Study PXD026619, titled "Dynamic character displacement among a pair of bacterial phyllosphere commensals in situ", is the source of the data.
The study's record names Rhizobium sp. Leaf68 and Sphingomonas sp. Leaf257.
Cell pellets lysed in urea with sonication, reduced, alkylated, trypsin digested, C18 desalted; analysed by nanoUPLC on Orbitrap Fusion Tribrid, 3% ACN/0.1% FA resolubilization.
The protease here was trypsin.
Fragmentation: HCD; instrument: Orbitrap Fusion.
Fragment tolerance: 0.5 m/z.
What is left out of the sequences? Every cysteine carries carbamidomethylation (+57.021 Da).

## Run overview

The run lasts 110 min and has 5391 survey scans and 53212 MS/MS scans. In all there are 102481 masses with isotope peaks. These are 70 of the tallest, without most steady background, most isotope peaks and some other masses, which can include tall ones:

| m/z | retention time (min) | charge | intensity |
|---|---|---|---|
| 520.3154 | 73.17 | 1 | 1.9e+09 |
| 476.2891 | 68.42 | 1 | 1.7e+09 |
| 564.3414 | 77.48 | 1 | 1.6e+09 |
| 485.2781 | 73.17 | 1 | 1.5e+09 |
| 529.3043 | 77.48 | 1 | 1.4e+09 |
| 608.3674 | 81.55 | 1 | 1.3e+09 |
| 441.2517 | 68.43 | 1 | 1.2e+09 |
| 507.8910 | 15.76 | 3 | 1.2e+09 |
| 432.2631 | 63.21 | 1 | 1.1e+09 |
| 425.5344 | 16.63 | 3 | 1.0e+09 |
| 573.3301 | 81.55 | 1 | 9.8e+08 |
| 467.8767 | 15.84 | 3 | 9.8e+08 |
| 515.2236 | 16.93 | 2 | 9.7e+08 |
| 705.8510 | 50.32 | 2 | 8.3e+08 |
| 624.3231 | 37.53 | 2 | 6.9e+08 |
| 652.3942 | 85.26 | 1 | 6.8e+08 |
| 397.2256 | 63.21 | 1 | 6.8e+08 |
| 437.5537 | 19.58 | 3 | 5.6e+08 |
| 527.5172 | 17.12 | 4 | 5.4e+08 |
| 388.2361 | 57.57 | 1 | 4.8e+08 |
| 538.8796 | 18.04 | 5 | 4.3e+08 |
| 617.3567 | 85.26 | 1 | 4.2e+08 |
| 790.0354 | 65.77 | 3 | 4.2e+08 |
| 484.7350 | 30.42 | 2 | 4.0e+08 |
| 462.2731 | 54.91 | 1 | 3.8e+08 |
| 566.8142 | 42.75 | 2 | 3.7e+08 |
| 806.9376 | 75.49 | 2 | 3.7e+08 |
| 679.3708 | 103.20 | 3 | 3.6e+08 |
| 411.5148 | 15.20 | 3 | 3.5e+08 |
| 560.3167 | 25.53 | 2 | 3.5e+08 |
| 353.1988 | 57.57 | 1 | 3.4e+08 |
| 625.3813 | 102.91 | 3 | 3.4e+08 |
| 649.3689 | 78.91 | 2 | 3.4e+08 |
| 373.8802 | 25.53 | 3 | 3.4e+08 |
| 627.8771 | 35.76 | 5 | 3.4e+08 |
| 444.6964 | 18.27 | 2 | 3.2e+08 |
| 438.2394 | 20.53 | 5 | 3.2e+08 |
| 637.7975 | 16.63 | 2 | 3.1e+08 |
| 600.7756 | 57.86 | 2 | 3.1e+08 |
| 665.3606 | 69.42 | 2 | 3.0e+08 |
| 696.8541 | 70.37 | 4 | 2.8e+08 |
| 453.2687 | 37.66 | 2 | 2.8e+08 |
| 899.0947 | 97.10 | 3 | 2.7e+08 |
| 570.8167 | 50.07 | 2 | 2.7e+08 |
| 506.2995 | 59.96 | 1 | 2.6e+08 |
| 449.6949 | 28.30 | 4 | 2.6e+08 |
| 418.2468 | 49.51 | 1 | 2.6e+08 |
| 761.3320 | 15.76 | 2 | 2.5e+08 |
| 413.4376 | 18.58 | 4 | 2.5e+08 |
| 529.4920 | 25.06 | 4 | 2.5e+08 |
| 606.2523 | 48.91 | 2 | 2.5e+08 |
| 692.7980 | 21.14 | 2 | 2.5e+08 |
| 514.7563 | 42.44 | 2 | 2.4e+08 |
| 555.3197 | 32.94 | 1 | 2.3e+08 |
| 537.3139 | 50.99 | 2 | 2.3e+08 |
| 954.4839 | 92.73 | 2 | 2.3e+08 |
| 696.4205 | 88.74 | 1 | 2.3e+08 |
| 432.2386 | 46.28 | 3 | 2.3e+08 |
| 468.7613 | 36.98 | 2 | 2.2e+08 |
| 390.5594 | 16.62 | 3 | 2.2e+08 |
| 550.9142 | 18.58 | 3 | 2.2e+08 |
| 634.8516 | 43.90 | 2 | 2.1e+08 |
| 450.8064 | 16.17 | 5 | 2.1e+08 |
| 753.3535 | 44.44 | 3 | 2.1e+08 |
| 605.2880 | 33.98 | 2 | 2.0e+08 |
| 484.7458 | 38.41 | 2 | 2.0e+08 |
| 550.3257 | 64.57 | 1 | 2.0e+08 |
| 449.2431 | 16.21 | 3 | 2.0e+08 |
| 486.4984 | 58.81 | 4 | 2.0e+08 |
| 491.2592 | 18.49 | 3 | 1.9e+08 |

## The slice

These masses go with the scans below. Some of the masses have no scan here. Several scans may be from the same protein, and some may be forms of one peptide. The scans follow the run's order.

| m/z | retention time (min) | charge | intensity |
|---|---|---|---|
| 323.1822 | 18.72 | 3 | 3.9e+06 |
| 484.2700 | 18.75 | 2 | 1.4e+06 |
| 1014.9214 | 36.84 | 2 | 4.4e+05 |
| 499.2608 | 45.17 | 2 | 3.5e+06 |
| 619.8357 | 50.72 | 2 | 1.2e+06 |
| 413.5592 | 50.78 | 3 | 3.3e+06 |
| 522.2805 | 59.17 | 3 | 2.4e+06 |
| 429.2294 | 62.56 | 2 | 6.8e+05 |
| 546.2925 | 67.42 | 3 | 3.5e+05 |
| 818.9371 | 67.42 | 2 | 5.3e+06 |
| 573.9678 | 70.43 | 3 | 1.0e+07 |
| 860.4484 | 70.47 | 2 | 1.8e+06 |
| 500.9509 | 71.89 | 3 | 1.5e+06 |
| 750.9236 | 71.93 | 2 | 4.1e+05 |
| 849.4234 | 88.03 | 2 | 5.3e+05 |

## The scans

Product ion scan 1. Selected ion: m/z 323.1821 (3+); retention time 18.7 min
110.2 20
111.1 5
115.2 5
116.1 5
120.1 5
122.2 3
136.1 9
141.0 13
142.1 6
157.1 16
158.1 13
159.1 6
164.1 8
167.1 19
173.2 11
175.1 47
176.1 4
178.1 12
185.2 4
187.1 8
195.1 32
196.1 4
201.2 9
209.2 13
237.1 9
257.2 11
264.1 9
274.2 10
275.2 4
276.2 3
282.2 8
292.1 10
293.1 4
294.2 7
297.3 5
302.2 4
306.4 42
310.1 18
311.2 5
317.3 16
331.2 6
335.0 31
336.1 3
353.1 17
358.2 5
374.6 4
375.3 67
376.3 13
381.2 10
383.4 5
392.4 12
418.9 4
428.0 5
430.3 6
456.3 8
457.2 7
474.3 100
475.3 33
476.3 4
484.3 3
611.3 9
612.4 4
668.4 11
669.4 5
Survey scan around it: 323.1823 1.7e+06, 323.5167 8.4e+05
What it could be:
1. LADGHVTVR	99%
Protein: Glutamate synthase [NADPH] large chain (gltB, A0A7Y7QVK4, Sphingomonas sanguinis)
Ion assignments: 175.1 [y1]; 274.2 [y2]; 375.3 [y3]; 474.3 [y4]; 611.3 [y5]; 306.4 [y5^2+]; 668.4 [y6]; 335.0 [y6^2+]; 392.4 [y7^2+]; 185.2 [b2]; 257.2 [y2-NH3]; 358.2 [y3-NH3]; 167.1 [b2-H2O]; 282.2 [b3-H2O]; 157.1 [y1-H2O or a2]; 317.3 [precursor-H2O^3+]; 110.2 [immonium H]; 376.3 [y3 M+1]; 475.3 [y4 M+1]; 612.4 [y5 M+1]; 669.4 [y6 M+1]

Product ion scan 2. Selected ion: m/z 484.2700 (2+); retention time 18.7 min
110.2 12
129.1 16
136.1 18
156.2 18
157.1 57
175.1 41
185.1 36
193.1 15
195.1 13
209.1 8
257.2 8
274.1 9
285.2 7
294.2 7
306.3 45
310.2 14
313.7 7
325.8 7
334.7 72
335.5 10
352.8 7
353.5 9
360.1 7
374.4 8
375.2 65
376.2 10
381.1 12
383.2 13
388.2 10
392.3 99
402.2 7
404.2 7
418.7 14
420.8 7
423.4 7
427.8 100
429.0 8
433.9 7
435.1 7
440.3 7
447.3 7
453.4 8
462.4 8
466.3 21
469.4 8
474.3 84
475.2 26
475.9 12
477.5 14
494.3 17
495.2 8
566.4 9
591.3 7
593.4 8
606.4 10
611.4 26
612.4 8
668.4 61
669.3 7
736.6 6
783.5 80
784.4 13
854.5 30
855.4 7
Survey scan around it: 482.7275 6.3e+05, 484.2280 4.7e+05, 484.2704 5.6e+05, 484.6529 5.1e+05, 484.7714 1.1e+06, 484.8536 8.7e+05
Same neutral mass as scan 1, at another charge and at about the same time. Shared peaks include scan 1's y2, y3, y4, y5, y5^2+, y6, y6^2+ and y7^2+.
What it could be:
1. LADGHVTVR	99%
Protein: Glutamate synthase [NADPH] large chain (gltB, A0A7Y7QVK4, Sphingomonas sanguinis)
Ion assignments: 175.1 [y1]; 274.1 [y2]; 375.2 [y3]; 474.3 [y4]; 611.4 [y5]; 306.3 [y5^2+]; 668.4 [y6]; 334.7 [y6^2+]; 783.5 [y7]; 392.3 [y7^2+]; 854.5 [y8]; 427.8 [y8^2+]; 185.1 [b2]; 494.3 [b5]; 257.2 [y2-NH3]; 466.3 [a5]; 157.1 [a2 or y1-H2O]; 110.2 [immonium H]; 376.2 [y3 M+1]; 495.2 [b5 M+1]; 612.4 [y5 M+1]; 669.3 [y6 M+1]; 784.4 [y7 M+1]; 855.4 [y8 M+1]

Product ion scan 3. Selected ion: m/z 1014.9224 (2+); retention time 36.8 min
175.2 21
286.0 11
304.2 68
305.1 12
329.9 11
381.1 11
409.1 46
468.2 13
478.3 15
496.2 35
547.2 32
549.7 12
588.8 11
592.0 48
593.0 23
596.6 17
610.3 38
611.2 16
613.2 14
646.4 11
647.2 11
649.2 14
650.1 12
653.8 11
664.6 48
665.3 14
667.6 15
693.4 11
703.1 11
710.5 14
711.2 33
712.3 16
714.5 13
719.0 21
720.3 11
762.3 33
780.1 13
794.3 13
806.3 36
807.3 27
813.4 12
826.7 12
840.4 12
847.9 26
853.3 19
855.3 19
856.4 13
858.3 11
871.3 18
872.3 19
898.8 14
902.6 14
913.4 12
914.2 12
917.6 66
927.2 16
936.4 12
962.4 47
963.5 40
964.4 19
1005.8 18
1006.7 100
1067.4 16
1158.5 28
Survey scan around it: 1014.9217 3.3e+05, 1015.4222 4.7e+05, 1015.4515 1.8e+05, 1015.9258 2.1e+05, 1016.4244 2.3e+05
What it could be:
1. [Gln->pyro-Glu]-QCHSNTCPVGVCVQDER	99%
Protein: Glutamate synthase [NADPH] large chain (gltB, A0A7Y7QVK4, Sphingomonas sanguinis)
Ion assignments: 175.2 [y1]; 304.2 [y2]; 547.2 [y4]; 646.4 [y5]; 806.3 [y6]; 962.4 [y8]; 1158.5 [y10]; 710.5 [y12^2+]; 409.1 [b3]; 496.2 [b4]; 610.3 [b5]; 711.2 [b6]; 871.3 [b7]; 1067.4 [b9]; 853.3 [b7-H2O]; 381.1 [a3]; 468.2 [a4]; 1005.8 [precursor-H2O^2+]; 1006.7 [precursor-NH3^2+]; 611.2 [b5 M+1]; 712.3 [b6 M+1]

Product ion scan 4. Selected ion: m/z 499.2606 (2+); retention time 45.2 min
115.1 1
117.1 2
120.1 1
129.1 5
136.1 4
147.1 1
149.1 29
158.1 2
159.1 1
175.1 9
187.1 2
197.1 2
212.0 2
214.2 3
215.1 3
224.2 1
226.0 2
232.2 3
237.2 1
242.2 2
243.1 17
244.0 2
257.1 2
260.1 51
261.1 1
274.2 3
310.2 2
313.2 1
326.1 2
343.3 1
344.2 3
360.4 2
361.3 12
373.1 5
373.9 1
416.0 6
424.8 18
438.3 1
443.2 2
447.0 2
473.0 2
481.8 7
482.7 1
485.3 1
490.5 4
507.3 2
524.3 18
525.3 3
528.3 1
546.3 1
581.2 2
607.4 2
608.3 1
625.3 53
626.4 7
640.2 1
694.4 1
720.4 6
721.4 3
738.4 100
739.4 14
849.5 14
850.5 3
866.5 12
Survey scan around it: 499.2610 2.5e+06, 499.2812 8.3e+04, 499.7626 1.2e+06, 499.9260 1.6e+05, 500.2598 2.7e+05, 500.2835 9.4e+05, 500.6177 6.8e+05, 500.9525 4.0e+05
What it could be:
1. MQLTYSVR	99%
Protein: Glutamate synthase [NADPH] large chain (gltB, A0A7Y7QVK4, Sphingomonas sanguinis)
Ion assignments: 175.1 [y1]; 274.2 [y2]; 361.3 [y3]; 524.3 [y4]; 625.3 [y5]; 738.4 [y6]; 866.5 [y7]; 260.1 [b2]; 373.1 [b3]; 344.2 [y3-NH3]; 720.4 [y6-H2O]; 849.5 [y7-NH3]; 424.8 [y7-H2O^2+]; 243.1 [b2-NH3]; 232.2 [a2]; 136.1 [immonium Y]; 525.3 [y4 M+1]; 626.4 [y5 M+1]; 739.4 [y6 M+1]; 850.5 [y7-NH3 M+1]

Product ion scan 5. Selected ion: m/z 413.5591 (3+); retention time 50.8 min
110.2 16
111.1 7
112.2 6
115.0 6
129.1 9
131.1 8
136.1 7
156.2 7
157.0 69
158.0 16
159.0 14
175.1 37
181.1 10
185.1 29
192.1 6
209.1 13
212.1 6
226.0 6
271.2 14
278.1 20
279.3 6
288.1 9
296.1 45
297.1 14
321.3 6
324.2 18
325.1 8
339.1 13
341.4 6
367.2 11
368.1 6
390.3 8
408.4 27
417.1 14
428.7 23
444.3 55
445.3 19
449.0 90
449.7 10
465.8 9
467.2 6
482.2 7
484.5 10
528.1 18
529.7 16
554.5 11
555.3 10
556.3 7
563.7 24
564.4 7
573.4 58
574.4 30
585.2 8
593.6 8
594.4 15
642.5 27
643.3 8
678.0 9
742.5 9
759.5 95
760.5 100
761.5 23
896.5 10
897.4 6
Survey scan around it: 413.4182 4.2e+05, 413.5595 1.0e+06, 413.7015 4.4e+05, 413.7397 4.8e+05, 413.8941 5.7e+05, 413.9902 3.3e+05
What it could be:
1. LASAHWEGVLR	99%
Protein: Glutamate synthase [NADPH] large chain (gltB, A0A7Y7QVK4, Sphingomonas sanguinis)
Ion assignments: 175.1 [y1]; 288.1 [y2]; 444.3 [y4]; 573.4 [y5]; 759.5 [y6]; 896.5 [y7]; 449.0 [y7^2+]; 484.5 [y8^2+]; 528.1 [y9^2+]; 563.7 [y10^2+]; 185.1 [b2]; 271.2 [y2-NH3]; 467.2 [b9-H2O^2+]; 157.0 [a2 or y1-H2O]; 110.2 [immonium H]; 445.3 [y4 M+1]; 897.4 [y7 M+1]

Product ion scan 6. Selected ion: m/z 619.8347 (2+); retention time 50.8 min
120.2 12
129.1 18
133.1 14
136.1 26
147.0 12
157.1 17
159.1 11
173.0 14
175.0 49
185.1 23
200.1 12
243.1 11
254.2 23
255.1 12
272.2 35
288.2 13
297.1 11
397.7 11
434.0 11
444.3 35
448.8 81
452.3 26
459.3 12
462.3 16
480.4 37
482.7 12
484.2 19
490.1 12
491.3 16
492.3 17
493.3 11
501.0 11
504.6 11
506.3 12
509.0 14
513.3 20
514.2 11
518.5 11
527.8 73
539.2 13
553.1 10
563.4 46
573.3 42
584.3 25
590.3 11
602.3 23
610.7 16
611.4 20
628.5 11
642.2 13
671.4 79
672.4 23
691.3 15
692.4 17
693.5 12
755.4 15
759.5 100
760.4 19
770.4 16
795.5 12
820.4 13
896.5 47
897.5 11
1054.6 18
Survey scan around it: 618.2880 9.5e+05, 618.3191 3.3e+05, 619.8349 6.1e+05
Same neutral mass as scan 5, at another charge and at about the same time. The peaks in common include that scan's y2, y4, y5, y6, y7, y7^2+, y9^2+ and y10^2+.
What it could be:
1. LASAHWEGVLR	99%
Protein: Glutamate synthase [NADPH] large chain (gltB, A0A7Y7QVK4, Sphingomonas sanguinis)
Ion assignments: 175.0 [y1]; 288.2 [y2]; 444.3 [y4]; 573.3 [y5]; 759.5 [y6]; 896.5 [y7]; 448.8 [y7^2+]; 1054.6 [y9]; 527.8 [y9^2+]; 563.4 [y10^2+]; 185.1 [b2]; 272.2 [b3]; 480.4 [b5]; 795.5 [b7]; 254.2 [b3-H2O]; 462.3 [b5-H2O]; 452.3 [a5]; 157.1 [y1-H2O or a2]; 610.7 [precursor-H2O^2+]; 159.1 [immonium W]; 760.4 [y6 M+1]; 897.5 [y7 M+1]

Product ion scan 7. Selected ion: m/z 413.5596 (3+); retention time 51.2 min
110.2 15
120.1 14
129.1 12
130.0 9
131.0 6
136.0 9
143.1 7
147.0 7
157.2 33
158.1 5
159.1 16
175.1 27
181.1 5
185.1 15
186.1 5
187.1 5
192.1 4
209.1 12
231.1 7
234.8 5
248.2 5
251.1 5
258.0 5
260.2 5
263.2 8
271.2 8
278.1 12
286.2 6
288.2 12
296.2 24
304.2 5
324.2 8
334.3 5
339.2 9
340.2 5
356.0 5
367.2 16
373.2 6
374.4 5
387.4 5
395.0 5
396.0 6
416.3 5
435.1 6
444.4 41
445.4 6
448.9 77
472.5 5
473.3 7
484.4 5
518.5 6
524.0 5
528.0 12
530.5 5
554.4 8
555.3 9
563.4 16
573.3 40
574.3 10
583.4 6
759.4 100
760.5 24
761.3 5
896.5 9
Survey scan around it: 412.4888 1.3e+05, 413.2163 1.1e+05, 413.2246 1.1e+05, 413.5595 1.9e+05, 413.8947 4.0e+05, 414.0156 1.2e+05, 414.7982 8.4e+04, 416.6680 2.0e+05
Same precursor as scan 5 and at about the same time. Shared peaks include that scan's y4, y5, y6, y7, y7^2+, y8^2+, y9^2+ and y10^2+.
What it could be:
1. LASAHWEGVLR	99%
Protein: Glutamate synthase [NADPH] large chain (gltB, A0A7Y7QVK4, Sphingomonas sanguinis)
Ion assignments: 175.1 [y1]; 288.2 [y2]; 387.4 [y3]; 444.4 [y4]; 573.3 [y5]; 759.4 [y6]; 896.5 [y7]; 448.9 [y7^2+]; 484.4 [y8^2+]; 528.0 [y9^2+]; 563.4 [y10^2+]; 185.1 [b2]; 271.2 [y2-NH3]; 554.4 [y10-H2O^2+]; 157.2 [a2 or y1-H2O]; 110.2 [immonium H]; 159.1 [immonium W]; 445.4 [y4 M+1]; 574.3 [y5 M+1]; 760.5 [y6 M+1]

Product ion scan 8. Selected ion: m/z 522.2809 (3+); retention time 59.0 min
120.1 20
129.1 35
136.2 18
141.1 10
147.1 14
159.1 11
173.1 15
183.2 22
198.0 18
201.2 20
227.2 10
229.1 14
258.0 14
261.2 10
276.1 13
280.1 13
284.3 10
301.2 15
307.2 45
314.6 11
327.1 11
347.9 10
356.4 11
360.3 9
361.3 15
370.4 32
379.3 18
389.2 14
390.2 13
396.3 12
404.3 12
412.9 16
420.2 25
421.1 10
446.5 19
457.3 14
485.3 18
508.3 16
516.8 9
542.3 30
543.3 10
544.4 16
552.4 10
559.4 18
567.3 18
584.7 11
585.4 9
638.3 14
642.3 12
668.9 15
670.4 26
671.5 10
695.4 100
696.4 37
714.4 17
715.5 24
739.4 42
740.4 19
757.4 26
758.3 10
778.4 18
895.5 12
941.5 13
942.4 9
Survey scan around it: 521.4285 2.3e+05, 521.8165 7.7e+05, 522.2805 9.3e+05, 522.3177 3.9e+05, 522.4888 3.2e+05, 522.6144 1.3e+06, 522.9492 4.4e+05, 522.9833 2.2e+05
What it could be:
1. LRGSAGQSLGAFLCK	99%
Protein: Glutamate synthase [NADPH] large chain (gltB, A0A7Y7QVK4, Sphingomonas sanguinis)
Ion assignments: 147.1 [y1]; 307.2 [y2]; 420.2 [y3]; 567.3 [y4]; 638.3 [y5]; 695.4 [y6]; 895.5 [y8]; 485.3 [b5]; 542.3 [b6]; 670.4 [b7]; 757.4 [b8]; 379.3 [b8^2+]; 129.1 [y1-H2O]; 739.4 [b8-H2O]; 370.4 [b8-H2O^2+]; 120.1 [immonium F]; 421.1 [y3 M+1]; 543.3 [b6 M+1]; 671.5 [b7 M+1]; 696.4 [y6 M+1]; 740.4 [b8-H2O M+1]; 758.3 [b8 M+1]

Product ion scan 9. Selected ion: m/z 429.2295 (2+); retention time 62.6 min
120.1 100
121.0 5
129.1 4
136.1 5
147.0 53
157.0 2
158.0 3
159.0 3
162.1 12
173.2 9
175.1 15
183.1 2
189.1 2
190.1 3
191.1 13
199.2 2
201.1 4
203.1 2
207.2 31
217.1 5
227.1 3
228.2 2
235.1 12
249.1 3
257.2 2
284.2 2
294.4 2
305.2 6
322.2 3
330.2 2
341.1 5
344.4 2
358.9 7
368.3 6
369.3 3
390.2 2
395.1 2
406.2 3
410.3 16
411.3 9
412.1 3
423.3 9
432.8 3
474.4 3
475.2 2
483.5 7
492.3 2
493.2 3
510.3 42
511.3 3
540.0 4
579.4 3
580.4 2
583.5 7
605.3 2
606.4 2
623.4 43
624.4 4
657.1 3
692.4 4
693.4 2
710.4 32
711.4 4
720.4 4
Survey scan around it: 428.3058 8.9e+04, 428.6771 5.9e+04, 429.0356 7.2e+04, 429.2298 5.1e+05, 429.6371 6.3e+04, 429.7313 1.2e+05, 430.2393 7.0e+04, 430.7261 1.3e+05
What it could be:
1. FSLSTFR	98%
Protein: Glutamate synthase [NADPH] large chain (gltB, A0A7Y7QVK4, Sphingomonas sanguinis)
Ion assignments: 175.1 [y1]; 322.2 [y2]; 423.3 [y3]; 510.3 [y4]; 623.4 [y5]; 710.4 [y6]; 235.1 [b2]; 305.2 [y2-NH3]; 406.2 [y3-NH3]; 492.3 [y4-H2O]; 605.3 [y5-H2O]; 692.4 [y6-H2O]; 217.1 [b2-H2O]; 330.2 [b3-H2O]; 207.2 [a2]; 511.3 [y4 M+1]; 624.4 [y5 M+1]; 711.4 [y6 M+1]

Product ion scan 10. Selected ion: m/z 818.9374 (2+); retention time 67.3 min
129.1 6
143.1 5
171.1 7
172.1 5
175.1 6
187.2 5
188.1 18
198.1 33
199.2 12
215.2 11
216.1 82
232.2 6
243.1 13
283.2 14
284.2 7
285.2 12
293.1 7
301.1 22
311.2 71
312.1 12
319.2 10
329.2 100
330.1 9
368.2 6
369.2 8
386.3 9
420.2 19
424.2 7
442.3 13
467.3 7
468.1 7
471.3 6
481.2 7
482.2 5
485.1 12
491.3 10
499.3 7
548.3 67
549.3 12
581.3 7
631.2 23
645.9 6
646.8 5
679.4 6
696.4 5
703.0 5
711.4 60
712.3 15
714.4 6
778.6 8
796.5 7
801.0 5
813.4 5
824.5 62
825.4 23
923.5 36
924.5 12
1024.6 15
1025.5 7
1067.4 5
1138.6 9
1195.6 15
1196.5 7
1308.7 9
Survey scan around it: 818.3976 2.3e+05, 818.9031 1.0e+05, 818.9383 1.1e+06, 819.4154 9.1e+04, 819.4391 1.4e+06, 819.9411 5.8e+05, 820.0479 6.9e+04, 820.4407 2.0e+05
What it could be:
1. NTIIGNTVLYGATSGR	99%
Protein: Glutamate synthase [NADPH] large chain (gltB, A0A7Y7QVK4, Sphingomonas sanguinis)
Ion assignments: 175.1 [y1]; 232.2 [y2]; 319.2 [y3]; 420.2 [y4]; 491.3 [y5]; 548.3 [y6]; 711.4 [y7]; 824.5 [y8]; 923.5 [y9]; 1024.6 [y10]; 1138.6 [y11]; 1195.6 [y12]; 1308.7 [y13]; 216.1 [b2]; 329.2 [b3]; 442.3 [b4]; 499.3 [b5]; 714.4 [b7]; 813.4 [b8]; 215.2 [y2-NH3]; 645.9 [y13-H2O^2+]; 198.1 [b2-H2O]; 311.2 [b3-H2O]; 424.2 [b4-H2O]; 481.2 [b5-H2O]; 696.4 [b7-H2O]; 796.5 [b8-NH3]; 188.1 [a2]; 471.3 [a5]; 301.1 [a3 or y3-H2O]; 549.3 [y6 M+1]; 712.3 [y7 M+1]; 825.4 [y8 M+1]; 924.5 [y9 M+1]; 1025.5 [y10 M+1]; 1196.5 [y12 M+1]

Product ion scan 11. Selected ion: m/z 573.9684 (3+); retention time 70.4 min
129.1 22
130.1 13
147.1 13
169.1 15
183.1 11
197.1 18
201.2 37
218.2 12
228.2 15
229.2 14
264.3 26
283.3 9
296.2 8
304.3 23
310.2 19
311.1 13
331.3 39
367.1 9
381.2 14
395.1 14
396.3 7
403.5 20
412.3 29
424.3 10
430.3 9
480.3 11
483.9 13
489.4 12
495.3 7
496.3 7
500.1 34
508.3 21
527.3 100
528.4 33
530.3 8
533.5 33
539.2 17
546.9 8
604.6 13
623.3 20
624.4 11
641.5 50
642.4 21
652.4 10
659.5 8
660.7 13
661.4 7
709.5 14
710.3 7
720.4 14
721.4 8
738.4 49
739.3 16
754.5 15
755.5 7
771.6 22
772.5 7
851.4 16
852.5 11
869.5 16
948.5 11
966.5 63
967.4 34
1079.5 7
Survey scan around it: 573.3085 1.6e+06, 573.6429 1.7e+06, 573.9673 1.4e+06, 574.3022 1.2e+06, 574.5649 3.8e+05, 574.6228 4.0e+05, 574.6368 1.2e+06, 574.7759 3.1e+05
What it could be:
1. GAEHLDDLDLNPVLAK	99%
Protein: Glutamate synthase [NADPH] large chain (gltB, A0A7Y7QVK4, Sphingomonas sanguinis)
Ion assignments: 147.1 [y1]; 218.2 [y2]; 331.3 [y3]; 430.3 [y4]; 527.3 [y5]; 264.3 [y5^2+]; 641.5 [y6]; 754.5 [y7]; 869.5 [y8]; 129.1 [b2]; 395.1 [b4]; 508.3 [b5]; 623.3 [b6]; 738.4 [b7]; 851.4 [b8]; 966.5 [b9]; 483.9 [b9^2+]; 1079.5 [b10]; 201.2 [y2-NH3]; 412.3 [y4-H2O]; 720.4 [b7-H2O]; 948.5 [b9-H2O]; 528.4 [y5 M+1]; 642.4 [y6 M+1]; 721.4 [b7-H2O M+1]; 739.3 [b7 M+1]; 755.5 [y7 M+1]; 852.5 [b8 M+1]; 967.4 [b9 M+1]

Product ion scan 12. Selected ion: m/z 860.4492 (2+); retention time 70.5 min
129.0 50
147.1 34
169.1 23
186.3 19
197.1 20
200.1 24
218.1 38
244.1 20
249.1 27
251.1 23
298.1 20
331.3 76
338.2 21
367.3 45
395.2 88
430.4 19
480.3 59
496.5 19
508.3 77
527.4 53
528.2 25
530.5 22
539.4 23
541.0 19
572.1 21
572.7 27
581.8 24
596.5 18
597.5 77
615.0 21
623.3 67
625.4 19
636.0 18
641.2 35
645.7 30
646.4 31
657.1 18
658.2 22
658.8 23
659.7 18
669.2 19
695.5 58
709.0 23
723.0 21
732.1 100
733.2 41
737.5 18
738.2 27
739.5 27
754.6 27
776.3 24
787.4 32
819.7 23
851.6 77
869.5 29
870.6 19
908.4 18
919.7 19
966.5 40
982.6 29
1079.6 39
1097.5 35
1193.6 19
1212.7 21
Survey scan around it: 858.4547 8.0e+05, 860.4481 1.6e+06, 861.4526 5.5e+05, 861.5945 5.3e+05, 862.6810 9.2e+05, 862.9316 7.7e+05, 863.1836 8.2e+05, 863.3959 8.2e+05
Same neutral mass as scan 11, at another charge and at about the same time. Recurring here: that scan's y1, y2, y3, y4, y5, y6, y7 and y8.
What it could be:
1. GAEHLDDLDLNPVLAK	99%
Protein: Glutamate synthase [NADPH] large chain (gltB, A0A7Y7QVK4, Sphingomonas sanguinis)
Ion assignments: 147.1 [y1]; 218.1 [y2]; 331.3 [y3]; 430.4 [y4]; 527.4 [y5]; 641.2 [y6]; 754.6 [y7]; 869.5 [y8]; 982.6 [y9]; 1097.5 [y10]; 1212.7 [y11]; 732.1 [y13^2+]; 129.0 [b2]; 395.2 [b4]; 508.3 [b5]; 623.3 [b6]; 738.2 [b7]; 966.5 [b9]; 1079.6 [b10]; 1193.6 [b11]; 597.5 [b11^2+]; 695.5 [b13^2+]; 200.1 [y2-H2O]; 737.5 [y7-NH3]; 480.3 [a5]; 787.4 [b15^2+ or y14-H2O^2+]; 851.6 [precursor-H2O^2+]; 870.6 [y8 M+1]

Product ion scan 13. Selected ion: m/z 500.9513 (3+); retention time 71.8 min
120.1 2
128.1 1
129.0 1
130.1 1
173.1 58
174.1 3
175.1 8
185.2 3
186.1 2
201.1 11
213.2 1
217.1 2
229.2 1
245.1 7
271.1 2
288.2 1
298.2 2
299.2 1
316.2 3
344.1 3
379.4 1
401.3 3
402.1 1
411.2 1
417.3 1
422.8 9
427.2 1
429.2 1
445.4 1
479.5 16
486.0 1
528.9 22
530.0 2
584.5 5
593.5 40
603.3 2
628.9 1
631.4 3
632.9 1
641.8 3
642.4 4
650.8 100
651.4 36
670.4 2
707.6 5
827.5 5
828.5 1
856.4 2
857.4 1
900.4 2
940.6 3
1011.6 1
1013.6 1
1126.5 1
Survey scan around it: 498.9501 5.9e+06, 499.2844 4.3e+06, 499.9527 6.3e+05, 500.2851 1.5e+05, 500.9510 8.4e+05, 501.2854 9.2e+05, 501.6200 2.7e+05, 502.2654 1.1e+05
What it could be:
1. SLDEVIGRTELLR	99%
Protein: Glutamate synthase [NADPH] large chain (gltB, A0A7Y7QVK4, Sphingomonas sanguinis)
Ion assignments: 175.1 [y1]; 401.3 [y3]; 631.4 [y5]; 422.8 [y7^2+]; 479.5 [y8^2+]; 528.9 [y9^2+]; 593.5 [y10^2+]; 650.8 [y11^2+]; 707.6 [y12^2+]; 201.1 [b2]; 316.2 [b3]; 827.5 [y7-NH3]; 940.6 [y8-NH3]; 584.5 [y10-H2O^2+]; 641.8 [y11-H2O^2+]; 173.1 [a2]; 828.5 [y7-NH3 M+1]

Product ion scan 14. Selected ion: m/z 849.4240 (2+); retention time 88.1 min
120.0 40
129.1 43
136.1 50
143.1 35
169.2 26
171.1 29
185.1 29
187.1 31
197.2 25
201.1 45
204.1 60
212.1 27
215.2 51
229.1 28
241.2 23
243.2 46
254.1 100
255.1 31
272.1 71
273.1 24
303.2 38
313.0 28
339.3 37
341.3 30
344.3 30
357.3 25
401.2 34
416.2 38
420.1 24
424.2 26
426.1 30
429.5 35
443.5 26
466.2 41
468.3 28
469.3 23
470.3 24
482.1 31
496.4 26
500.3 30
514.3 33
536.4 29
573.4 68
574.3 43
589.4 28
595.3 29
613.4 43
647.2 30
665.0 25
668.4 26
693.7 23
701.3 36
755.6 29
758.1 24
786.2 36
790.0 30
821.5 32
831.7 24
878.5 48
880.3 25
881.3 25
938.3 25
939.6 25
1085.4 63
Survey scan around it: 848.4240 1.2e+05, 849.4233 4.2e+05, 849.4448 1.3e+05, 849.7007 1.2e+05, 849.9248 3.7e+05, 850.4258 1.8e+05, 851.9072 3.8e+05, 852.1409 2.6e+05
What it could be:
1. GITLEVFGDANDYVGK	99%
Protein: Glutamate synthase [NADPH] large chain (gltB, A0A7Y7QVK4, Sphingomonas sanguinis)
Ion assignments: 204.1 [y2]; 303.2 [y3]; 466.2 [y4]; 881.3 [y8]; 938.3 [y9]; 1085.4 [y10]; 171.1 [b2]; 272.1 [b3]; 514.3 [b5]; 613.4 [b6]; 129.1 [y1-H2O]; 254.1 [b3-H2O]; 496.4 [b5-H2O]; 595.3 [b6-H2O]; 143.1 [a2]; 357.3 [a4]; 120.0 [immonium F]; 136.1 [immonium Y]

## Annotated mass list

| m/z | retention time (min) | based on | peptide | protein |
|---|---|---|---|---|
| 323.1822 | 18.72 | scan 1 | LADGHVTVR | gltB |
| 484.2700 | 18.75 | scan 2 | LADGHVTVR | gltB |
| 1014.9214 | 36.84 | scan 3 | [Gln->pyro-Glu]-QCHSNTCPVGVCVQDER | gltB |
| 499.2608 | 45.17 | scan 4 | MQLTYSVR | gltB |
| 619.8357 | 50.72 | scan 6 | LASAHWEGVLR | gltB |
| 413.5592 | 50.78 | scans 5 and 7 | LASAHWEGVLR | gltB |
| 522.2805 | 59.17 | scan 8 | LRGSAGQSLGAFLCK | gltB |
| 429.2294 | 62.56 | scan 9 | FSLSTFR | gltB |
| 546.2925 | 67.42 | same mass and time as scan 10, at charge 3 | NTIIGNTVLYGATSGR | gltB |
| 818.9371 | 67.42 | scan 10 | NTIIGNTVLYGATSGR | gltB |
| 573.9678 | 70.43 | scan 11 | GAEHLDDLDLNPVLAK | gltB |
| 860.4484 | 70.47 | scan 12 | GAEHLDDLDLNPVLAK | gltB |
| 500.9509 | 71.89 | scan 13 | SLDEVIGRTELLR | gltB |
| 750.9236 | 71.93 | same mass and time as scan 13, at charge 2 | SLDEVIGRTELLR | gltB |
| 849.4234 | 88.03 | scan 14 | GITLEVFGDANDYVGK | gltB |

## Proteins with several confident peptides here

- Scans 1, 2, 3, 4, 5, 6, 7, 8, 9, 10, 11, 12, 13 and 14: 10 peptides of Glutamate synthase [NADPH] large chain (gltB, A0A7Y7QVK4, Sphingomonas sanguinis). These scans cover residues 1131-1147, 1181-1193, 1198-1213, 1223-1229, 1254-1261, 1284-1323, 1345-1360 and 1440-1450 of its 1505 residues.